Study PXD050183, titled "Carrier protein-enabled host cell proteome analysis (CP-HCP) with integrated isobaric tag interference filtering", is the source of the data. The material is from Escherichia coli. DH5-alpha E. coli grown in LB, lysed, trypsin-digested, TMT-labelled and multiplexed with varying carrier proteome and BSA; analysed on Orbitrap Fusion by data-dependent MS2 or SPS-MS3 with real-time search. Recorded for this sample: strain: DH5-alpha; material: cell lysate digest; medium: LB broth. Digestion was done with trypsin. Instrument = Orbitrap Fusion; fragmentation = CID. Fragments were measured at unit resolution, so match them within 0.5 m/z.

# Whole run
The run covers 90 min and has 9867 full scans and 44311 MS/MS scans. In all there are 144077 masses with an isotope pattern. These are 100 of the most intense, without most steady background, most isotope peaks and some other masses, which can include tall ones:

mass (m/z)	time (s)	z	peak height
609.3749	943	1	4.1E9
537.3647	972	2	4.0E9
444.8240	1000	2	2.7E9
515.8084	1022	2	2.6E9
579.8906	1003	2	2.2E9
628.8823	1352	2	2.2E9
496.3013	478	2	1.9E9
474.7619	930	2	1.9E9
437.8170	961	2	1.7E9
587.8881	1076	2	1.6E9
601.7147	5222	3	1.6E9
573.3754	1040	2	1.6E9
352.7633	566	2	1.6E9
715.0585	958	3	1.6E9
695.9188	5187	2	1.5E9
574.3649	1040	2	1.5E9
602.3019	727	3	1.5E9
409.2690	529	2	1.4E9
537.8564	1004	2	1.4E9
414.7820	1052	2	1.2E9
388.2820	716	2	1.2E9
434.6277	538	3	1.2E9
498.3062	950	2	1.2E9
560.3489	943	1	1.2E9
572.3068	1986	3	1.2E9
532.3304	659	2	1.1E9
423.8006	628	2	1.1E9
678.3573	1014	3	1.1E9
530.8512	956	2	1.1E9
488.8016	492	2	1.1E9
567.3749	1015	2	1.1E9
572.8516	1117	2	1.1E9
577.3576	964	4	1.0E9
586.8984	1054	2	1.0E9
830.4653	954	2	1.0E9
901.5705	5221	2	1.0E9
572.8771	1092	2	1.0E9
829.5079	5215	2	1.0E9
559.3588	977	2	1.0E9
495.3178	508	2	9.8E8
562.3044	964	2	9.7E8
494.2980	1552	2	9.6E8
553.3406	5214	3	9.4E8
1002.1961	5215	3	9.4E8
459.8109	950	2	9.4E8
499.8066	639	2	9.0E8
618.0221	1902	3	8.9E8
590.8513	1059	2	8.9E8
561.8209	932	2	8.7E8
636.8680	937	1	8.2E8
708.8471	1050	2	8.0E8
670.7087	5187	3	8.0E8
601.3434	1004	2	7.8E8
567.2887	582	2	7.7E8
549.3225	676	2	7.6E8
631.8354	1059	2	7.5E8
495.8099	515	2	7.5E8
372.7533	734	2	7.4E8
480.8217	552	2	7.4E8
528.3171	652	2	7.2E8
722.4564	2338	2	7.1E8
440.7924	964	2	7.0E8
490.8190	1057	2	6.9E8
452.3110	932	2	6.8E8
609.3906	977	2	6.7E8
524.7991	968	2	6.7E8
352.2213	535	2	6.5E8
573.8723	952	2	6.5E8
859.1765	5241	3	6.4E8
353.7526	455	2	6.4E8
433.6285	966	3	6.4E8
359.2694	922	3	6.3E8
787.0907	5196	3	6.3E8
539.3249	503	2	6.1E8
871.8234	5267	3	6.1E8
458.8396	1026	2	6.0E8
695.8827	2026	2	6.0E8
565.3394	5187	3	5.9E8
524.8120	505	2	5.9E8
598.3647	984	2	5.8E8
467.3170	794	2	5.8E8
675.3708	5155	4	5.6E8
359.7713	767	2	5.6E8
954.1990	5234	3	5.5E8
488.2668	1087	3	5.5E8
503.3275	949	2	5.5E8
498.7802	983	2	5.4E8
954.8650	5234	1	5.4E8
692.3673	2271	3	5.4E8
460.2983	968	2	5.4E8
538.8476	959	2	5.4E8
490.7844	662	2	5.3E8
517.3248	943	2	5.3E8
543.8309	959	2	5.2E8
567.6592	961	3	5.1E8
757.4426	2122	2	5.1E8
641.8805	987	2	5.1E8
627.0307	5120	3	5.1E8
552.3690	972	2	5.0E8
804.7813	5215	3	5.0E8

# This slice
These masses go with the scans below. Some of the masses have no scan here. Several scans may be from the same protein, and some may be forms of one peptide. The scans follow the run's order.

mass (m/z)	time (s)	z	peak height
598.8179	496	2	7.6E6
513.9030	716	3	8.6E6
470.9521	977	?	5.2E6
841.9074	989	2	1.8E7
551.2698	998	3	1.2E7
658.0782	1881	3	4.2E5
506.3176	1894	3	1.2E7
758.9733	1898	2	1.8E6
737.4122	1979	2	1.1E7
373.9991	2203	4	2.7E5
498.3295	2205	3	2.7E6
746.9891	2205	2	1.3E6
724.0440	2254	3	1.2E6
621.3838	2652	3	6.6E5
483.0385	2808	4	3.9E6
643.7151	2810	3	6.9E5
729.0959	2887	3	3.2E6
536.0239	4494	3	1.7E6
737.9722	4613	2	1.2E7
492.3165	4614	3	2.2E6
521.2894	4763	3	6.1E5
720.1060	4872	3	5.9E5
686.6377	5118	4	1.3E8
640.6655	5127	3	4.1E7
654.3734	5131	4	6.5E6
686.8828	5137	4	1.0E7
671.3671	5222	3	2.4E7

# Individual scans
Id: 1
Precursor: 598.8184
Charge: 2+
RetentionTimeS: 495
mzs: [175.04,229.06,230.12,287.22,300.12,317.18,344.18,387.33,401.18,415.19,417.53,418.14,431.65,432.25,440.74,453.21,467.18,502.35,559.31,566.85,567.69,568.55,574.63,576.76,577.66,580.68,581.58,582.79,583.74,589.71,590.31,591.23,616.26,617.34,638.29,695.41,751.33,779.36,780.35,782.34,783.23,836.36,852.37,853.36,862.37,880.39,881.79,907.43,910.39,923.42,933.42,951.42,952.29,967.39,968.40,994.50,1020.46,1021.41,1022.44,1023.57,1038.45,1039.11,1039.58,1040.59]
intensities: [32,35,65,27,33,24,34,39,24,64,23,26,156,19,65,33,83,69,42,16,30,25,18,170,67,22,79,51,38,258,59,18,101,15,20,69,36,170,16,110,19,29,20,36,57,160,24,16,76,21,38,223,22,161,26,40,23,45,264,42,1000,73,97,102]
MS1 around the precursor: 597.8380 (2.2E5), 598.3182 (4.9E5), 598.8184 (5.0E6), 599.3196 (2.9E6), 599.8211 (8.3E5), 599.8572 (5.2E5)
Peak annotations:
175.04: y1
229.06: y2-NH3
287.22: b1
300.12: y3-NH3
317.18: y3
344.18: b2
387.33: a3
401.18: y4-NH3
415.19: b3
502.35: b4
559.31: b5
589.71: p-H2O++
616.26: b6
617.34: b6 M+1
695.41: y7
751.33: a7
779.36: b7
780.35: b7 M+1
782.34: y8
783.23: y8 M+1
836.36: y9-NH3
853.36: y9
862.37: b8-H2O
880.39: b8
910.39: y10
923.42: a9
933.42: b9-H2O
951.42: b9
952.29: b9 M+1
994.50: a10
1022.44: b10
1023.57: b10 M+1
Candidate peptides:
* (tmt)-GGASGGYTAAR (0.99)

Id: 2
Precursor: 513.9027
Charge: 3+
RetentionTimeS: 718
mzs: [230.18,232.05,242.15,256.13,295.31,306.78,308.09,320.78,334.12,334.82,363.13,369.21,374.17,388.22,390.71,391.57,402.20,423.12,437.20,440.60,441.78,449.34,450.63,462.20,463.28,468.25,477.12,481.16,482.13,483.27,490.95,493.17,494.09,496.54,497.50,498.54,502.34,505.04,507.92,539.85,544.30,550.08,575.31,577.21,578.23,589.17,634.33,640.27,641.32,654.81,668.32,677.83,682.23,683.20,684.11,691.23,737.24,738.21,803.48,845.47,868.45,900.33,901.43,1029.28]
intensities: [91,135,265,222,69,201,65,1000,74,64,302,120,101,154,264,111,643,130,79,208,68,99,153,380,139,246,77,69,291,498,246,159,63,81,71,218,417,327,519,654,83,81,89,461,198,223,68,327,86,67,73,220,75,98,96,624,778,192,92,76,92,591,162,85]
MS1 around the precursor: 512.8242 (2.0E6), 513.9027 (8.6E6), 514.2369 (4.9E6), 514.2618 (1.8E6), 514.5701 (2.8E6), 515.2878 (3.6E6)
Peak annotations:
232.05: y2
256.13: b3++
320.78: b4++
363.13: y3
369.21: y6++
374.17: b2
402.20: b5++
450.63: y7++
462.20: y4
463.28: y4 M+1
482.13: b6++
483.27: a3
493.17: b3-H2O
494.09: b3-H2O M+1
507.92: p-H2O+++
539.85: b7++
577.21: y5
578.23: y5 M+1
589.17: b8++
640.27: b4
641.32: b4 M+1
654.81: b9++
683.20: b10++
737.24: y6
738.21: y6 M+1
803.48: b5
900.33: y7
901.43: y7 M+1
1029.28: y8
Candidate peptides:
* (tmt)-GSHEYC(cam)DVMGR (0.99)

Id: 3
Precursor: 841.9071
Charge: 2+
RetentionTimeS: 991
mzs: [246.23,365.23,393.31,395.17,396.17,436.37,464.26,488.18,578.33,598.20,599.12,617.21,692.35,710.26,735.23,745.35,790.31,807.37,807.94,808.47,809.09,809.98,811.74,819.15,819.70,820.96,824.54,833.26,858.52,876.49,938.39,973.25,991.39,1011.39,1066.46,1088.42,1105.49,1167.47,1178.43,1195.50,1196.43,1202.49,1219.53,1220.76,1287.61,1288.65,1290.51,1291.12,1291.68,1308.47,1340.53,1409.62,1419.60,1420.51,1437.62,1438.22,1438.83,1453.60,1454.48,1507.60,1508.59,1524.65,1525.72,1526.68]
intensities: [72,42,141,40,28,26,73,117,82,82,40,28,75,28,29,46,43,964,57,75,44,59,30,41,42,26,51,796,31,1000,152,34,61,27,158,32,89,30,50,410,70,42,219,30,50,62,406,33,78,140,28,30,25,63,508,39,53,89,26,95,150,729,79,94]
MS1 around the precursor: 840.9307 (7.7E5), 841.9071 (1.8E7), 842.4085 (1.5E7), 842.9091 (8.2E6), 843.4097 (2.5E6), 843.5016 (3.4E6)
Peak annotations:
246.23: y2
365.23: a1
393.31: b1
436.37: a2
464.26: b2
488.18: y4
578.33: b3
617.21: y5
692.35: b4
745.35: y6
790.31: b5-NH3
807.37: b5
833.26: p-H2O++
858.52: y7-H2O
876.49: y7
938.39: b6
991.39: y8
1066.46: b7
1088.42: y9-NH3
1105.49: y9
1167.47: a8
1178.43: b8-NH3
1195.50: b8
1196.43: b8 M+1
1202.49: y10-NH3
1219.53: y10
1290.51: y11
1308.47: b9
1409.62: a10
1419.60: b10-H2O
1420.51: b10-NH3
1437.62: b10
1508.59: b11
Candidate peptides:
* (tmt)-YANNDMQELEAR (0.99)

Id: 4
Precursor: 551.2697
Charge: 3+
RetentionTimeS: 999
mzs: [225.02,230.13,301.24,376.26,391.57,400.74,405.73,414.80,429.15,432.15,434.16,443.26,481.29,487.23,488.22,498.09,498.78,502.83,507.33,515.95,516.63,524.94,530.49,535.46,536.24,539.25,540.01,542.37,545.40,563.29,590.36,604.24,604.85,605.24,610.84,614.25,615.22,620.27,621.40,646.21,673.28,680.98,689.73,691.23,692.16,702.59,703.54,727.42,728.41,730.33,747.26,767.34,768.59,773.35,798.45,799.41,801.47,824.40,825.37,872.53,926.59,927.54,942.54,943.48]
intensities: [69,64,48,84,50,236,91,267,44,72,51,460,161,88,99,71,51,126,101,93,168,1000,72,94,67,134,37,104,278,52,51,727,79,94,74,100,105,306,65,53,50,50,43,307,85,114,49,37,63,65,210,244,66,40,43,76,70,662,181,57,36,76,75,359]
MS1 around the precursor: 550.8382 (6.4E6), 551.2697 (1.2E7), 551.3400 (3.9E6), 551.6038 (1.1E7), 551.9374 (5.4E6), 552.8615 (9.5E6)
Peak annotations:
301.24: b1
414.80: b6++
443.26: b7++
481.29: y9++
516.63: b8++
524.94: y10++
563.29: y5
604.24: b4
610.84: b10++
620.27: y6
621.40: y6 M+1
646.21: b11++
673.28: b5-H2O
689.73: b12++
691.23: b5
692.16: b5 M+1
767.34: y7
824.40: y8
825.37: y8 M+1
Candidate peptides:
* (tmt)-AGMDSHGFGMASVR (0.99)

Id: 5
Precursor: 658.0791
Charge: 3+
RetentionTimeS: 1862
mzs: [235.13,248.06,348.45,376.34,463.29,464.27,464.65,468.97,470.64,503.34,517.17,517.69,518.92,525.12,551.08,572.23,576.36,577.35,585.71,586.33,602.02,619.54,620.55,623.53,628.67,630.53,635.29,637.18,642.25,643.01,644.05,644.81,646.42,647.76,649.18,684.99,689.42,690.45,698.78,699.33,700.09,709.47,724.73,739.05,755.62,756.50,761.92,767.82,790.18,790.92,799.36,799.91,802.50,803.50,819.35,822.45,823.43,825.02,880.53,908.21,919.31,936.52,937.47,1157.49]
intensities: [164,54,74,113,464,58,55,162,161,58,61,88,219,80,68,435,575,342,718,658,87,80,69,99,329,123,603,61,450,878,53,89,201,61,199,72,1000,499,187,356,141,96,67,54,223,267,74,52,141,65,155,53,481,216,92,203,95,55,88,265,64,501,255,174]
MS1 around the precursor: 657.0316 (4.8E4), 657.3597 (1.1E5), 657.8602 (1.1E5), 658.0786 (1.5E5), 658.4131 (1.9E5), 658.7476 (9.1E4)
Peak annotations:
376.34: y1
463.29: y2
464.27: y2 M+1
468.97: b6++
470.64: y6++
517.69: b7++
518.92: y7++
576.36: y3
585.71: b8++
623.53: y9-H2O++
642.25: b9++
689.42: y4
690.45: y4 M+1
699.33: b10++
709.47: b4
755.62: b11++
790.18: b12-H2O++
802.50: y5
803.50: y5 M+1
822.45: b5
823.43: b5 M+1
936.52: b6
937.47: b6 M+1
Candidate peptides:
* (tmt)-QTHLINPHIILSK(tmt) (0.99)

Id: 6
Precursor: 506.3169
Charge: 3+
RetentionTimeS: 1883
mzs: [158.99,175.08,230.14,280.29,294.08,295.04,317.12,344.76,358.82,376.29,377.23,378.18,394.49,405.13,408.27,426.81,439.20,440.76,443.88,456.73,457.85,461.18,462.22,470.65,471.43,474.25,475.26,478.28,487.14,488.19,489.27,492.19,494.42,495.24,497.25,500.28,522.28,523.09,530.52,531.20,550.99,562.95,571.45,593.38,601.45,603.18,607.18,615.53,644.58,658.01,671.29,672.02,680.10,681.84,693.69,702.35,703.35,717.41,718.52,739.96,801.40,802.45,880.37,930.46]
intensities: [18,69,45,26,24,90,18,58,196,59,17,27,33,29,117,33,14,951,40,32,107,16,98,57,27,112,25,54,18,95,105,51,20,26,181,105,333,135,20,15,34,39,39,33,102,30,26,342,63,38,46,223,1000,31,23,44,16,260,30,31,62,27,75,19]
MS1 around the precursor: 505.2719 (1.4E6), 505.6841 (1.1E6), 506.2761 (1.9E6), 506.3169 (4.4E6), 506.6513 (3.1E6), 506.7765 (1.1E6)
Peak annotations:
175.08: y1
358.82: b2++
408.27: b3++
457.85: b4++
474.25: y3
475.26: y3 M+1
500.28: p-H2O+++
522.28: b5++
603.18: y4
615.53: b6++
672.02: b7++
702.35: y5
703.35: y5 M+1
801.40: y6
802.45: y6 M+1
930.46: y7
Candidate peptides:
* (tmt)-K(tmt)EVVEWLR (0.99)

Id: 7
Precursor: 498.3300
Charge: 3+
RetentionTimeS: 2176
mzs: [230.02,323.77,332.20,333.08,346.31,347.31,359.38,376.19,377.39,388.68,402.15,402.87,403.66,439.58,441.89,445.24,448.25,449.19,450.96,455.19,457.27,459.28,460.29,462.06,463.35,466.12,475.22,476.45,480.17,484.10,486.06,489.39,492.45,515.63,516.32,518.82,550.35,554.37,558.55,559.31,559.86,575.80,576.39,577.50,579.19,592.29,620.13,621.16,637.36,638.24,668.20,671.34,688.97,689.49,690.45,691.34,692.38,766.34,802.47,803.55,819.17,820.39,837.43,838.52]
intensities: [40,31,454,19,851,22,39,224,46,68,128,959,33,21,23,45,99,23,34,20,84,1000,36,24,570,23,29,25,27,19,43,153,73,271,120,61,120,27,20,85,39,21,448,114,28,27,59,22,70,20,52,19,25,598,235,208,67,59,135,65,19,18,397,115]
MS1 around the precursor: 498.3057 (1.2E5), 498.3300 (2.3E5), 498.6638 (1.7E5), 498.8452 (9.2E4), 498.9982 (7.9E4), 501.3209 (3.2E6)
Relative to scan 5, this peptide measures about 479.25 Da lighter. Recurring here: scan 5's y1, y2, y3, y4, y5 and y7++. Moved by the same mass, divided by the ion's charge: scan 5's b6 to 457.27 (b2 here), b8++ to 346.31 (b4++ here), b9++ to 402.87 (b5++ here), b10++ to 459.28 (b6++ here), b11++ to 515.63 (b7++ here).
Peak annotations:
346.31: b4++
376.19: y1
377.39: y1 M+1
402.15: y5++
402.87: b5++
445.24: y2-H2O
457.27: b2
459.28: b6++
463.35: y2
515.63: b7++
518.82: y7++
550.35: b8-H2O++
554.37: b3
559.31: b8++ or y3-NH3
575.80: y8++
576.39: y3
577.50: y3 M+1
689.49: y4
690.45: y4 M+1
802.47: y5
803.55: y5 M+1
Candidate peptides:
* (tmt)-INPHIILSK(tmt) (0.99)

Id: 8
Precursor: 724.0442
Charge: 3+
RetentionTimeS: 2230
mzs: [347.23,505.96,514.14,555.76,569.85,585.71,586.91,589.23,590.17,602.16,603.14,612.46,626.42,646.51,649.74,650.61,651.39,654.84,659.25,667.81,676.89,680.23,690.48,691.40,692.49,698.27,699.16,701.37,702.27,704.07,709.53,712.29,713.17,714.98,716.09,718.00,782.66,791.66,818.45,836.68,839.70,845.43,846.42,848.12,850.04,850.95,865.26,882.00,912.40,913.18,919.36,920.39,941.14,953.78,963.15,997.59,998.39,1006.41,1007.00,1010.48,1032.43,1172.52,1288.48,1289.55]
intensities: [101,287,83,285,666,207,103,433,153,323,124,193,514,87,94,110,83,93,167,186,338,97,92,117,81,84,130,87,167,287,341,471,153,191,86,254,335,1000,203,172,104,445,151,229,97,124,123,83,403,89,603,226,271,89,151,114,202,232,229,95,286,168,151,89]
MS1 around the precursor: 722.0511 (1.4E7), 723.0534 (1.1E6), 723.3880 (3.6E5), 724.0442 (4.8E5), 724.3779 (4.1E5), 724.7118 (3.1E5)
Peak annotations:
347.23: y3
505.96: b6++
569.85: b7++
589.23: y5
590.17: y5 M+1
626.42: b8++
667.81: b9-H2O++
676.89: b9++
702.27: b4-NH3
791.66: b11++
818.45: y7
848.12: b12++
912.40: b13++
919.36: y8
920.39: y8 M+1
963.15: b14++
998.39: b15++
1010.48: b6
1032.43: y9
1288.48: y11
1289.55: y11 M+1
Candidate peptides:
* (tmt)-RGEFYQQLTNDLETAR (0.99)

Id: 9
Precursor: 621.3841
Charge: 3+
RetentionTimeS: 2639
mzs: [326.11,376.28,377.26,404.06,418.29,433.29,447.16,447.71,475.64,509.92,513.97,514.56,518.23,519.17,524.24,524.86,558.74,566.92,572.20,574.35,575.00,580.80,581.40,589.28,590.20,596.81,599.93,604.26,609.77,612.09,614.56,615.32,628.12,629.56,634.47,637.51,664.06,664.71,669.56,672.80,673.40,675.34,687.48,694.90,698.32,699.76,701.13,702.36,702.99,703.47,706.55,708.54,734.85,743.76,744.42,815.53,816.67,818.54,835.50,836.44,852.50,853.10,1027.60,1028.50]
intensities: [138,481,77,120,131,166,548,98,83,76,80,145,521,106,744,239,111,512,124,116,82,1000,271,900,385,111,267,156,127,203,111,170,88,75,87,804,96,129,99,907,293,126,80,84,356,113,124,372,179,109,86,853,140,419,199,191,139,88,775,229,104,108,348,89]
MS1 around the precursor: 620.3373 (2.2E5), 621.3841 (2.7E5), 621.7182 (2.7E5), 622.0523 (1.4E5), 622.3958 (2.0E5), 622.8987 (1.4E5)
Peak annotations:
376.28: y1
377.26: y1 M+1
418.29: b6++
447.16: y2
514.56: y8++
518.23: y3
519.17: y3 M+1
524.24: b8++
580.80: b9++
589.28: y4
590.20: y4 M+1
637.51: b10++
672.80: b11++
675.34: y11++
698.32: b5
702.36: y5
708.54: b12++
743.76: b13++
815.53: y6
835.50: b6
836.44: b6 M+1
1027.60: y8
1028.50: y8 M+1
Candidate peptides:
* (tmt)-LGLANHPDLIAAAK(tmt) (0.99)

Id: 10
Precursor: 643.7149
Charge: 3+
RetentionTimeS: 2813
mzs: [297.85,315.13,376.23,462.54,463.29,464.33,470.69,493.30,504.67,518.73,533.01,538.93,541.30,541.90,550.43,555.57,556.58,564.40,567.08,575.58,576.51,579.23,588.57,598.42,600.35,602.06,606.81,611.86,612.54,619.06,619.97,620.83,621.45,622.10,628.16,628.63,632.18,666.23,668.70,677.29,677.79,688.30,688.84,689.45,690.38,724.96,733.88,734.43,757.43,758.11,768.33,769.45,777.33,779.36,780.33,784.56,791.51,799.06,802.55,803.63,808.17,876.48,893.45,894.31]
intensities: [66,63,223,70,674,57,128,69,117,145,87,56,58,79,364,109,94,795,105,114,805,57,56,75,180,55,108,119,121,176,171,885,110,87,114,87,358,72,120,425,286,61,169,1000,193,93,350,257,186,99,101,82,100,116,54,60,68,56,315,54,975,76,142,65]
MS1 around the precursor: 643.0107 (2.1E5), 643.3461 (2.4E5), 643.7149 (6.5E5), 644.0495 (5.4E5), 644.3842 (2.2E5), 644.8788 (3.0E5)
Relative to scan 5, this peptide measures about 43.09 Da lighter. Shared peaks include scan 5's y1, y2, y3, y4 and y5. Shifted by that mass, divided by the ion's charge: that scan's b4 to 666.23 (b5 here), b5 to 779.36 (b6 here), b6 to 893.45 (b7 here), b8++ to 564.40 (b9++ here), b9++ to 620.83 (b10++ here).
Peak annotations:
315.13: b2
376.23: y1
463.29: y2
464.33: y2 M+1
518.73: y7++ or b13+++
564.40: b9++
576.51: y3
611.86: b10-H2O++
620.83: b10++
632.18: y9++
666.23: b5
677.29: b11++
688.84: y10++
689.45: y4
690.38: y4 M+1
724.96: b12-H2O++
733.88: b12++
757.43: y11++
777.33: b13++
779.36: b6
780.33: b6 M+1
784.56: y5-H2O
799.06: y12-H2O++
802.55: y5
803.63: y5 M+1
808.17: y12++
893.45: b7
894.31: b7 M+1
Candidate peptides:
* WQTHLINPHIILSK(tmt) (0.99)

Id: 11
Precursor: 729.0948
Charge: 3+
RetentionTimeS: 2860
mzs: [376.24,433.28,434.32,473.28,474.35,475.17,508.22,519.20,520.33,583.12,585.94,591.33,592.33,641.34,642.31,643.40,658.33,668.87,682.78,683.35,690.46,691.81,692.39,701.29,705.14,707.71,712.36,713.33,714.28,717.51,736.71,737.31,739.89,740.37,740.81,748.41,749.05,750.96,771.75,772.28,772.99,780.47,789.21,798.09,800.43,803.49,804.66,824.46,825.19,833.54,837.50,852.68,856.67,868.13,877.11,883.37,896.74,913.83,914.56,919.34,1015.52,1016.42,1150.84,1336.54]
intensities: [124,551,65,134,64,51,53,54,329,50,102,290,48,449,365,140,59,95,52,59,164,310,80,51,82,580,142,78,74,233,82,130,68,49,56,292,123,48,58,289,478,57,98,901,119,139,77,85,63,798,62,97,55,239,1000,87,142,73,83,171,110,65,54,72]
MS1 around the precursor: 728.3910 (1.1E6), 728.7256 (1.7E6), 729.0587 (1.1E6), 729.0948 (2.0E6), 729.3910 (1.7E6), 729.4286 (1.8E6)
Peak annotations:
376.24: y1
433.28: y2
434.32: y2 M+1
520.33: y3
585.94: y10++
591.33: y4
592.33: y4 M+1
690.46: y5
691.81: b12++
748.41: b13++
789.21: b14-H2O++
798.09: b14++
800.43: b6 or y14++
803.49: y6
804.66: y6 M+1
824.46: b15-H2O++
833.54: b15++
868.13: b16-H2O++
877.11: b16++
896.74: b17-H2O++
914.56: b7
1015.52: b8
1016.42: b8 M+1
Candidate peptides:
* (tmt)-VADATINTPNGVLVASGK(tmt) (0.90)

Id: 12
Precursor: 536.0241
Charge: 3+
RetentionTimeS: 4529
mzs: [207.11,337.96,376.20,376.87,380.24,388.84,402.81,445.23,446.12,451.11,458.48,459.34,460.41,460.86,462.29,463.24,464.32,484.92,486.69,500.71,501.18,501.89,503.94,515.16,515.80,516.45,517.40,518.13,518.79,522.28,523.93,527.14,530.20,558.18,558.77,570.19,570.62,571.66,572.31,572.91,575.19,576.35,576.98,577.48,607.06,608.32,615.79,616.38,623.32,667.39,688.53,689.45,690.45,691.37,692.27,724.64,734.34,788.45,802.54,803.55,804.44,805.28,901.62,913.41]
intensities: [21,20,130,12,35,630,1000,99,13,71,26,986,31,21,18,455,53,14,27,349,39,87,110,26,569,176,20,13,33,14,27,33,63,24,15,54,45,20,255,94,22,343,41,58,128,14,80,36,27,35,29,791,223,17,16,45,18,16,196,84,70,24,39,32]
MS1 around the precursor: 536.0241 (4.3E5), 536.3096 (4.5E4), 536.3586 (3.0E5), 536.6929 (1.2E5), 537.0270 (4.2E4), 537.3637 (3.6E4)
Relative to scan 7, the neutral mass is about 113.08 Da heavier. The peaks in common include scan 7's y1, y2, y3, y4, y5 and y7++. Moved by the same mass, divided by the ion's charge: that scan's b3 to 667.39 (b4 here), b4++ to 402.81 (b5++ here), b5++ to 459.34 (b6++ here), b6++ to 515.80 (b7++ here), b7++ to 572.31 (b8++ here).
Peak annotations:
376.20: y1
402.81: b5++
445.23: y2-H2O
446.12: y2-H2O M+1
459.34: b6++
463.24: y2
464.32: y2 M+1
515.80: b7++
518.79: y7++
572.31: b8++
576.35: y3
607.06: b9-H2O++
615.79: b9++
667.39: b4
689.45: y4
690.45: y4 M+1
802.54: y5
803.55: y5 M+1
Candidate peptides:
* (tmt)-LINPHIILSK(tmt) (0.99)

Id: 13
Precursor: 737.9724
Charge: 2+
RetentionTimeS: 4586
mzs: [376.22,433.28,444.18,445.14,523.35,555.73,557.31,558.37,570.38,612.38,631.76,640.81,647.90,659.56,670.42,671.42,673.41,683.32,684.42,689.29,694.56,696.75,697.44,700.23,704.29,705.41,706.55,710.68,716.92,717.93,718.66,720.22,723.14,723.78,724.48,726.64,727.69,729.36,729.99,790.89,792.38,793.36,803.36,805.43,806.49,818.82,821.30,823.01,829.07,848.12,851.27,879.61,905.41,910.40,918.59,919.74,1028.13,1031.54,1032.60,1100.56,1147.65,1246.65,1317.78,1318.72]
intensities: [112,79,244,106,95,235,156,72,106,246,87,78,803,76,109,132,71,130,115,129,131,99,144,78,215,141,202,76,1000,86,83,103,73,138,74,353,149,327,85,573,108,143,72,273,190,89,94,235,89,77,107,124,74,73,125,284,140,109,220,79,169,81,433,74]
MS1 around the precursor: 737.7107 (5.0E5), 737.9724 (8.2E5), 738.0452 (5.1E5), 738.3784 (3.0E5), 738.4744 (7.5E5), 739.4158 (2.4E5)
Peak annotations:
376.22: y1
433.28: y2
444.18: b2
557.31: b3
558.37: b3 M+1
670.42: b4
704.29: y5
729.36: p-H2O++
805.43: y6
918.59: y7
1031.54: y8
Candidate peptides:
* (tmt)-VDIITGTLGK(tmt) (0.99)

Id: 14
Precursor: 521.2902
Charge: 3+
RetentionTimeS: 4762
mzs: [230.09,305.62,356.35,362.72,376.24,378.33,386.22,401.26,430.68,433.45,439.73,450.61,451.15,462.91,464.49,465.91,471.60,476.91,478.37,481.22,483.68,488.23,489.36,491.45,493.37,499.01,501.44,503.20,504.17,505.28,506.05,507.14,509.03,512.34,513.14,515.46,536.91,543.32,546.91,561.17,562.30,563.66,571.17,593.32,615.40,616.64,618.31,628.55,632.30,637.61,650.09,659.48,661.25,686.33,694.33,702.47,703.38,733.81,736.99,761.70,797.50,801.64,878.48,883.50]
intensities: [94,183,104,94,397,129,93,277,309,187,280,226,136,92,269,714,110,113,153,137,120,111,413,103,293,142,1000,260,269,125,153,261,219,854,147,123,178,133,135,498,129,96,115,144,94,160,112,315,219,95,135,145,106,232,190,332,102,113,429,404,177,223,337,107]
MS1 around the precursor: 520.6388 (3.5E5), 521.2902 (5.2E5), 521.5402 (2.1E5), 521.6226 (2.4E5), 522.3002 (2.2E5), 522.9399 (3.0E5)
Peak annotations:
430.68: y8++
465.91: b6++
501.44: b7++
504.17: y4
515.46: p-H2O+++
543.32: a3 or y5-H2O
561.17: y5 or y10++
632.30: y6
694.33: b11++
702.47: b4
703.38: b4 M+1
Candidate peptides:
* (tmt)-VLEMVEAGSELR (0.99)

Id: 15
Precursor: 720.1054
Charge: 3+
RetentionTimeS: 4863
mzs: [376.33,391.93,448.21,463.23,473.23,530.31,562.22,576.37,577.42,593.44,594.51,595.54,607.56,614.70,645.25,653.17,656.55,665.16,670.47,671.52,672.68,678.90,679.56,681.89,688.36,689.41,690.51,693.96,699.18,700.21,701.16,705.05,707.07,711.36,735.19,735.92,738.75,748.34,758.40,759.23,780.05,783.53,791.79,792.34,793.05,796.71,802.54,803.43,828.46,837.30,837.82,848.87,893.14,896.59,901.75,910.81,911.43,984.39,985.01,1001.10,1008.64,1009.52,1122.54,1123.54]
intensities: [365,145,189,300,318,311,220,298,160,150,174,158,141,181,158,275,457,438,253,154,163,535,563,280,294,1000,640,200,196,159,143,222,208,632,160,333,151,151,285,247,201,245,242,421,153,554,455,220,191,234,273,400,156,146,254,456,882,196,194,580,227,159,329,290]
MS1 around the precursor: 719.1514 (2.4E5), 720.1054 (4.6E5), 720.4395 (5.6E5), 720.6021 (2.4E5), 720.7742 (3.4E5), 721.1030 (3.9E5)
Compared with scan 10, the neutral mass is about 229.17 Da heavier. Shared peaks include scan 10's y1, y2, y3, y4 and y5. Shifted by that mass, divided by the ion's charge: scan 10's b6 to 1008.64, b7 to 1122.54, b9++ to 678.90, b11++ to 792.34, b12++ to 848.87.
Peak annotations:
376.33: y1
391.93: b4++
448.21: b5++
463.23: y2
576.37: y3
645.25: b3
678.90: b9++
689.41: y4
792.34: b11++
802.54: y5
803.43: y5 M+1
848.87: b12++
1008.64: b6
1009.52: b6 M+1
1122.54: b7
1123.54: b7 M+1
Candidate peptides:
* (tmt)-WQTHLINPHIILSK(tmt) (0.99)

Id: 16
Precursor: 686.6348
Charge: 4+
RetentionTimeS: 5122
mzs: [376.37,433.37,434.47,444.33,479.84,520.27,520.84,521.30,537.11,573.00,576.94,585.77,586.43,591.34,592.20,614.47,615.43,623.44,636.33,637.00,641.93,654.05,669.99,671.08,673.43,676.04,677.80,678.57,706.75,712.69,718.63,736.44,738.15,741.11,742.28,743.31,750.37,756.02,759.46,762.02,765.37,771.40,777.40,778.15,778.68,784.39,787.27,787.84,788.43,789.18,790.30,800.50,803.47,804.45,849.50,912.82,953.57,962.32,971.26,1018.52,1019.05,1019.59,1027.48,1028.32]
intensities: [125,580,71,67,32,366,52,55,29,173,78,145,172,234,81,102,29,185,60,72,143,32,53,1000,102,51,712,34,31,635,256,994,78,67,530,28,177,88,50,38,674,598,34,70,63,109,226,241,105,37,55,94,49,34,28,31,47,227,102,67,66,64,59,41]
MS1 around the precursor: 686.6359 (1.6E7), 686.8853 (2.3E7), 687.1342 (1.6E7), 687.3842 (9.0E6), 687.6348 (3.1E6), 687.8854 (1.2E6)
Against scan 11, this peptide measures about 558.25 Da heavier. Recurring here: that scan's y1, y2, y3, y4 and y6. Shifted by that mass, divided by the ion's charge: scan 11's b12++ to 971.26 (b17++ here).
Peak annotations:
376.37: y1
433.37: y2
434.47: y2 M+1
520.27: y3
573.00: b9++
591.34: y4
592.20: y4 M+1
623.44: b4-H2O or b10++
671.08: b11-H2O++
673.43: y5-NH3
750.37: y13++
787.84: b13++
800.50: y14++
803.47: y6
971.26: b17++
Candidate peptides:
* (tmt)-EPQGFVADATINTPNGVLVASGK(tmt) (0.99)

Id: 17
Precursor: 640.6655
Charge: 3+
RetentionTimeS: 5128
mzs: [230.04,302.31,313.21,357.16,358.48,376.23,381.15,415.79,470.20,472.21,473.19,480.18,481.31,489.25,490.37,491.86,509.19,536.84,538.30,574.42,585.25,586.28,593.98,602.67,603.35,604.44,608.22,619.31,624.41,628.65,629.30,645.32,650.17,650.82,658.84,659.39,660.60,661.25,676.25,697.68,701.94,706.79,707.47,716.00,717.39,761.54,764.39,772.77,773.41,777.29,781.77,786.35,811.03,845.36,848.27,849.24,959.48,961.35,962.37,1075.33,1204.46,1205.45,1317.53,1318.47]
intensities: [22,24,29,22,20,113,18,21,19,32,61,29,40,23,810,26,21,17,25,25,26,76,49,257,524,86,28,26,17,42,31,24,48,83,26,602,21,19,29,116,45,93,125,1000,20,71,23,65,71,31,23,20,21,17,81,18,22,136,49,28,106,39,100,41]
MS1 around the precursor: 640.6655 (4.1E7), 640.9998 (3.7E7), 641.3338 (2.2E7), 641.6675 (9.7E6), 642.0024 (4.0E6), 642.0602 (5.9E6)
Peak annotations:
302.31: y3++
376.23: y1
481.31: b8++
490.37: y2
538.30: b9++
586.28: y3-NH3
602.67: b10++
603.35: y3
604.44: y3 M+1
659.39: b11++
676.25: b5
706.79: b12-H2O++
716.00: b12++
772.77: b13++
777.29: b6
848.27: b7
849.24: b7 M+1
959.48: y6
961.35: b8
962.37: b8 M+1
1075.33: b9
1204.46: b10
1205.45: b10 M+1
1317.53: b11
1318.47: b11 M+1
Candidate peptides:
* HEDMYTAINELINK(tmt) (0.99)

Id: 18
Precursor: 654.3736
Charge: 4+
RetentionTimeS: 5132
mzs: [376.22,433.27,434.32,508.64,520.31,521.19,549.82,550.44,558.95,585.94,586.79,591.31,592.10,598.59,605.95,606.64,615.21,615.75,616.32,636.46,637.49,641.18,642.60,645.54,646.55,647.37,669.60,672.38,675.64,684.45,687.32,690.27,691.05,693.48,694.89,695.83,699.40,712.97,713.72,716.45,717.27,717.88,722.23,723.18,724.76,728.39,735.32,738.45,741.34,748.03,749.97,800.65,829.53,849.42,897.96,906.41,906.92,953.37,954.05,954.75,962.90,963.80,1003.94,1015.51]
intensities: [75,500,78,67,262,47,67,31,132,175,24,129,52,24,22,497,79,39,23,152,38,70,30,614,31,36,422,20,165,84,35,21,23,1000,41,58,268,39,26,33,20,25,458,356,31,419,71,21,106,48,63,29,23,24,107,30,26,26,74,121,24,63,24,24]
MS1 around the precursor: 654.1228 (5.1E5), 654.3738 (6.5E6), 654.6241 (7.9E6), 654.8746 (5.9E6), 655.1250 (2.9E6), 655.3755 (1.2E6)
Against scan 16, this peptide measures about 129.04 Da lighter. Recurring here: scan 16's y1, y2, y3, y4 and y13++.
Peak annotations:
376.22: y1
433.27: y2
434.32: y2 M+1
520.31: y3
521.19: y3 M+1
558.95: b9++
585.94: y10++
591.31: y4
636.46: y11++
684.45: y12-H2O++
690.27: y5
693.48: y12++
749.97: y13++
829.53: b6
897.96: b16-H2O++ or b16-NH3++
1015.51: b8
Candidate peptides:
* (tmt)-PQGFVADATINTPNGVLVASGK(tmt) (0.99)

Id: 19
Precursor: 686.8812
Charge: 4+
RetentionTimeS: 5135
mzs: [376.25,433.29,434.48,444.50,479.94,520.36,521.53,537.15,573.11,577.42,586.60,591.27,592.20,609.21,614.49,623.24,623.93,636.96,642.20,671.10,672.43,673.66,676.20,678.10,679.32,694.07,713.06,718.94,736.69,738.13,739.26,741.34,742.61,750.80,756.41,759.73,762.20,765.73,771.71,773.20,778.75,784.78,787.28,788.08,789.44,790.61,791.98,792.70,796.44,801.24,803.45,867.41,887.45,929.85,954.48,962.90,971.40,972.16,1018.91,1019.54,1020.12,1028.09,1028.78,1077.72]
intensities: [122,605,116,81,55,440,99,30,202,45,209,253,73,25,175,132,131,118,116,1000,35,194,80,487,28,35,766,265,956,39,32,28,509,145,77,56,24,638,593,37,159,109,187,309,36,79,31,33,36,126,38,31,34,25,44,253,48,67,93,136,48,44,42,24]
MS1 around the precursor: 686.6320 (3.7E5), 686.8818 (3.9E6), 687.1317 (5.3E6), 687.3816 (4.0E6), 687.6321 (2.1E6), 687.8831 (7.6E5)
Against scan 16, this peptide measures about 0.99 Da heavier. Shared peaks include scan 16's y1, y2, y3, y4, y6 and y13++.
Peak annotations:
376.25: y1
433.29: y2
434.48: y2 M+1
520.36: y3
521.53: y3 M+1
586.60: y10++
591.27: y4
592.20: y4 M+1
623.24: b4-H2O or b10++
636.96: y11++
671.10: b11-H2O++
672.43: y5-H2O
694.07: y12++
736.69: b12++
750.80: y13++
787.28: b13++
801.24: y14++
803.45: y6
887.45: b6
1018.91: b18-H2O++
1028.09: b18++
1077.72: b19++
Candidate peptides:
* (tmt)-EPQGFVADATINTPN(deam)GVLVASGK(tmt) (0.85)

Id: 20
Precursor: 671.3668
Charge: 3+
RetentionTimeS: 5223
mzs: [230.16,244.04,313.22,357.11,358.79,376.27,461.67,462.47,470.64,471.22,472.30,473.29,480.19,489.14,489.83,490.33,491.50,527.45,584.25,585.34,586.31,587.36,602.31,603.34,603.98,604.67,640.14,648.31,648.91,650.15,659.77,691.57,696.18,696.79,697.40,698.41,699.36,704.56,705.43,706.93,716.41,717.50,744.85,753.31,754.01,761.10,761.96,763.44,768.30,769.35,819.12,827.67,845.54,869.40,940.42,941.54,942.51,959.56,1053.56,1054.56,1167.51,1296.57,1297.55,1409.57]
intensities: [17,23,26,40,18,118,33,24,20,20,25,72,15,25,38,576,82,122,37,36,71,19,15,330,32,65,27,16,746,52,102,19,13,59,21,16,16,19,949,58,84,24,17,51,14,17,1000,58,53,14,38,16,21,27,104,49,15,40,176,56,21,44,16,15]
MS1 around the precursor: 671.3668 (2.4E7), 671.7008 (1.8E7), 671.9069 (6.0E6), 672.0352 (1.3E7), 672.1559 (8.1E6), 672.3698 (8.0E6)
Compared with scan 17, this peptide measures about 92.10 Da heavier. Shared peaks include scan 17's y1, y2, y3 and y6. Shifted by that mass, divided by the ion's charge: that scan's b5 to 768.30 (b4 here), b6 to 869.40 (b5 here), b7 to 940.42 (b6 here), b8 to 1053.56 (b7 here), b8++ to 527.45 (b7++ here).
Peak annotations:
376.27: y1
461.67: b6-H2O++
472.30: y2-H2O
473.29: y2-NH3
490.33: y2
491.50: y2 M+1
527.45: b7++
584.25: b8++
586.31: y3-NH3
587.36: y3-NH3 M+1
603.34: y3
648.91: b9++
705.43: b10++
716.41: y4
717.50: y4 M+1
761.96: b11++
768.30: b4
769.35: b4 M+1
845.54: y5
869.40: b5
940.42: b6
959.56: y6
1053.56: b7
1054.56: b7 M+1
1167.51: b8
1296.57: b9
1297.55: b9 M+1
Candidate peptides:
* (tmt)-EDMYTAINELINK(tmt) (0.99)

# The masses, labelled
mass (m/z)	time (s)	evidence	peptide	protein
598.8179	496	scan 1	(tmt)-GGASGGYTAAR	kbl
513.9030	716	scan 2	(tmt)-GSHEYC(cam)DVMGR	kbl
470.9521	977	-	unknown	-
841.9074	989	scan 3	(tmt)-YANNDMQELEAR	kbl
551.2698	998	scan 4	(tmt)-AGMDSHGFGMASVR	kbl
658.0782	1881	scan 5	(tmt)-QTHLINPHIILSK(tmt)	yfiA
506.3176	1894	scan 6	(tmt)-K(tmt)EVVEWLR	kbl
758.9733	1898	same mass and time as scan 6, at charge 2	(tmt)-K(tmt)EVVEWLR	kbl
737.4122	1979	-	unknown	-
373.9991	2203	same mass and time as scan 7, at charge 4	(tmt)-INPHIILSK(tmt)	yfiA
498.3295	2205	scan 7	(tmt)-INPHIILSK(tmt)	yfiA
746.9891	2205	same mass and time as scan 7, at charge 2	(tmt)-INPHIILSK(tmt)	yfiA
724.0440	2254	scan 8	(tmt)-RGEFYQQLTNDLETAR	kbl
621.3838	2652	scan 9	(tmt)-LGLANHPDLIAAAK(tmt)	kbl
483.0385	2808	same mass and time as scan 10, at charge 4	WQTHLINPHIILSK(tmt)	yfiA
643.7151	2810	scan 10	WQTHLINPHIILSK(tmt)	yfiA
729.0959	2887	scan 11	(tmt)-VADATINTPNGVLVASGK(tmt)	yfiA
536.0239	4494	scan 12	(tmt)-LINPHIILSK(tmt)	yfiA
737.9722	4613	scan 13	(tmt)-VDIITGTLGK(tmt)	kbl
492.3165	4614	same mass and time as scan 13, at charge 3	(tmt)-VDIITGTLGK(tmt)	kbl
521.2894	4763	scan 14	(tmt)-VLEMVEAGSELR	kbl
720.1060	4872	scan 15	(tmt)-WQTHLINPHIILSK(tmt)	yfiA
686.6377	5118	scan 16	(tmt)-EPQGFVADATINTPNGVLVASGK(tmt)	yfiA
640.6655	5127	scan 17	HEDMYTAINELINK(tmt)	yfiA
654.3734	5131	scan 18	(tmt)-PQGFVADATINTPNGVLVASGK(tmt)	yfiA
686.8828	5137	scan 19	(tmt)-EPQGFVADATINTPN(deam)GVLVASGK(tmt)	yfiA
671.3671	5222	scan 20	(tmt)-EDMYTAINELINK(tmt)	yfiA

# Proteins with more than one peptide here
- Scans 1, 2, 3, 4, 6, 8, 9, 13 and 14: 9 peptides of 2-amino-3-ketobutyrate coenzyme A ligase (kbl, P0AB78). These scans cover residues 2-17, 53-80, 153-164, 224-244, 247-265 and 288-299 of its 398 residues.
- Scans 5, 7, 10, 11, 12, 15, 16, 17, 18, 19 and 20: 9 peptides of Ribosome-associated factor Y (yfiA, P0AD51). These scans cover residues 30-80 of its 113 residues.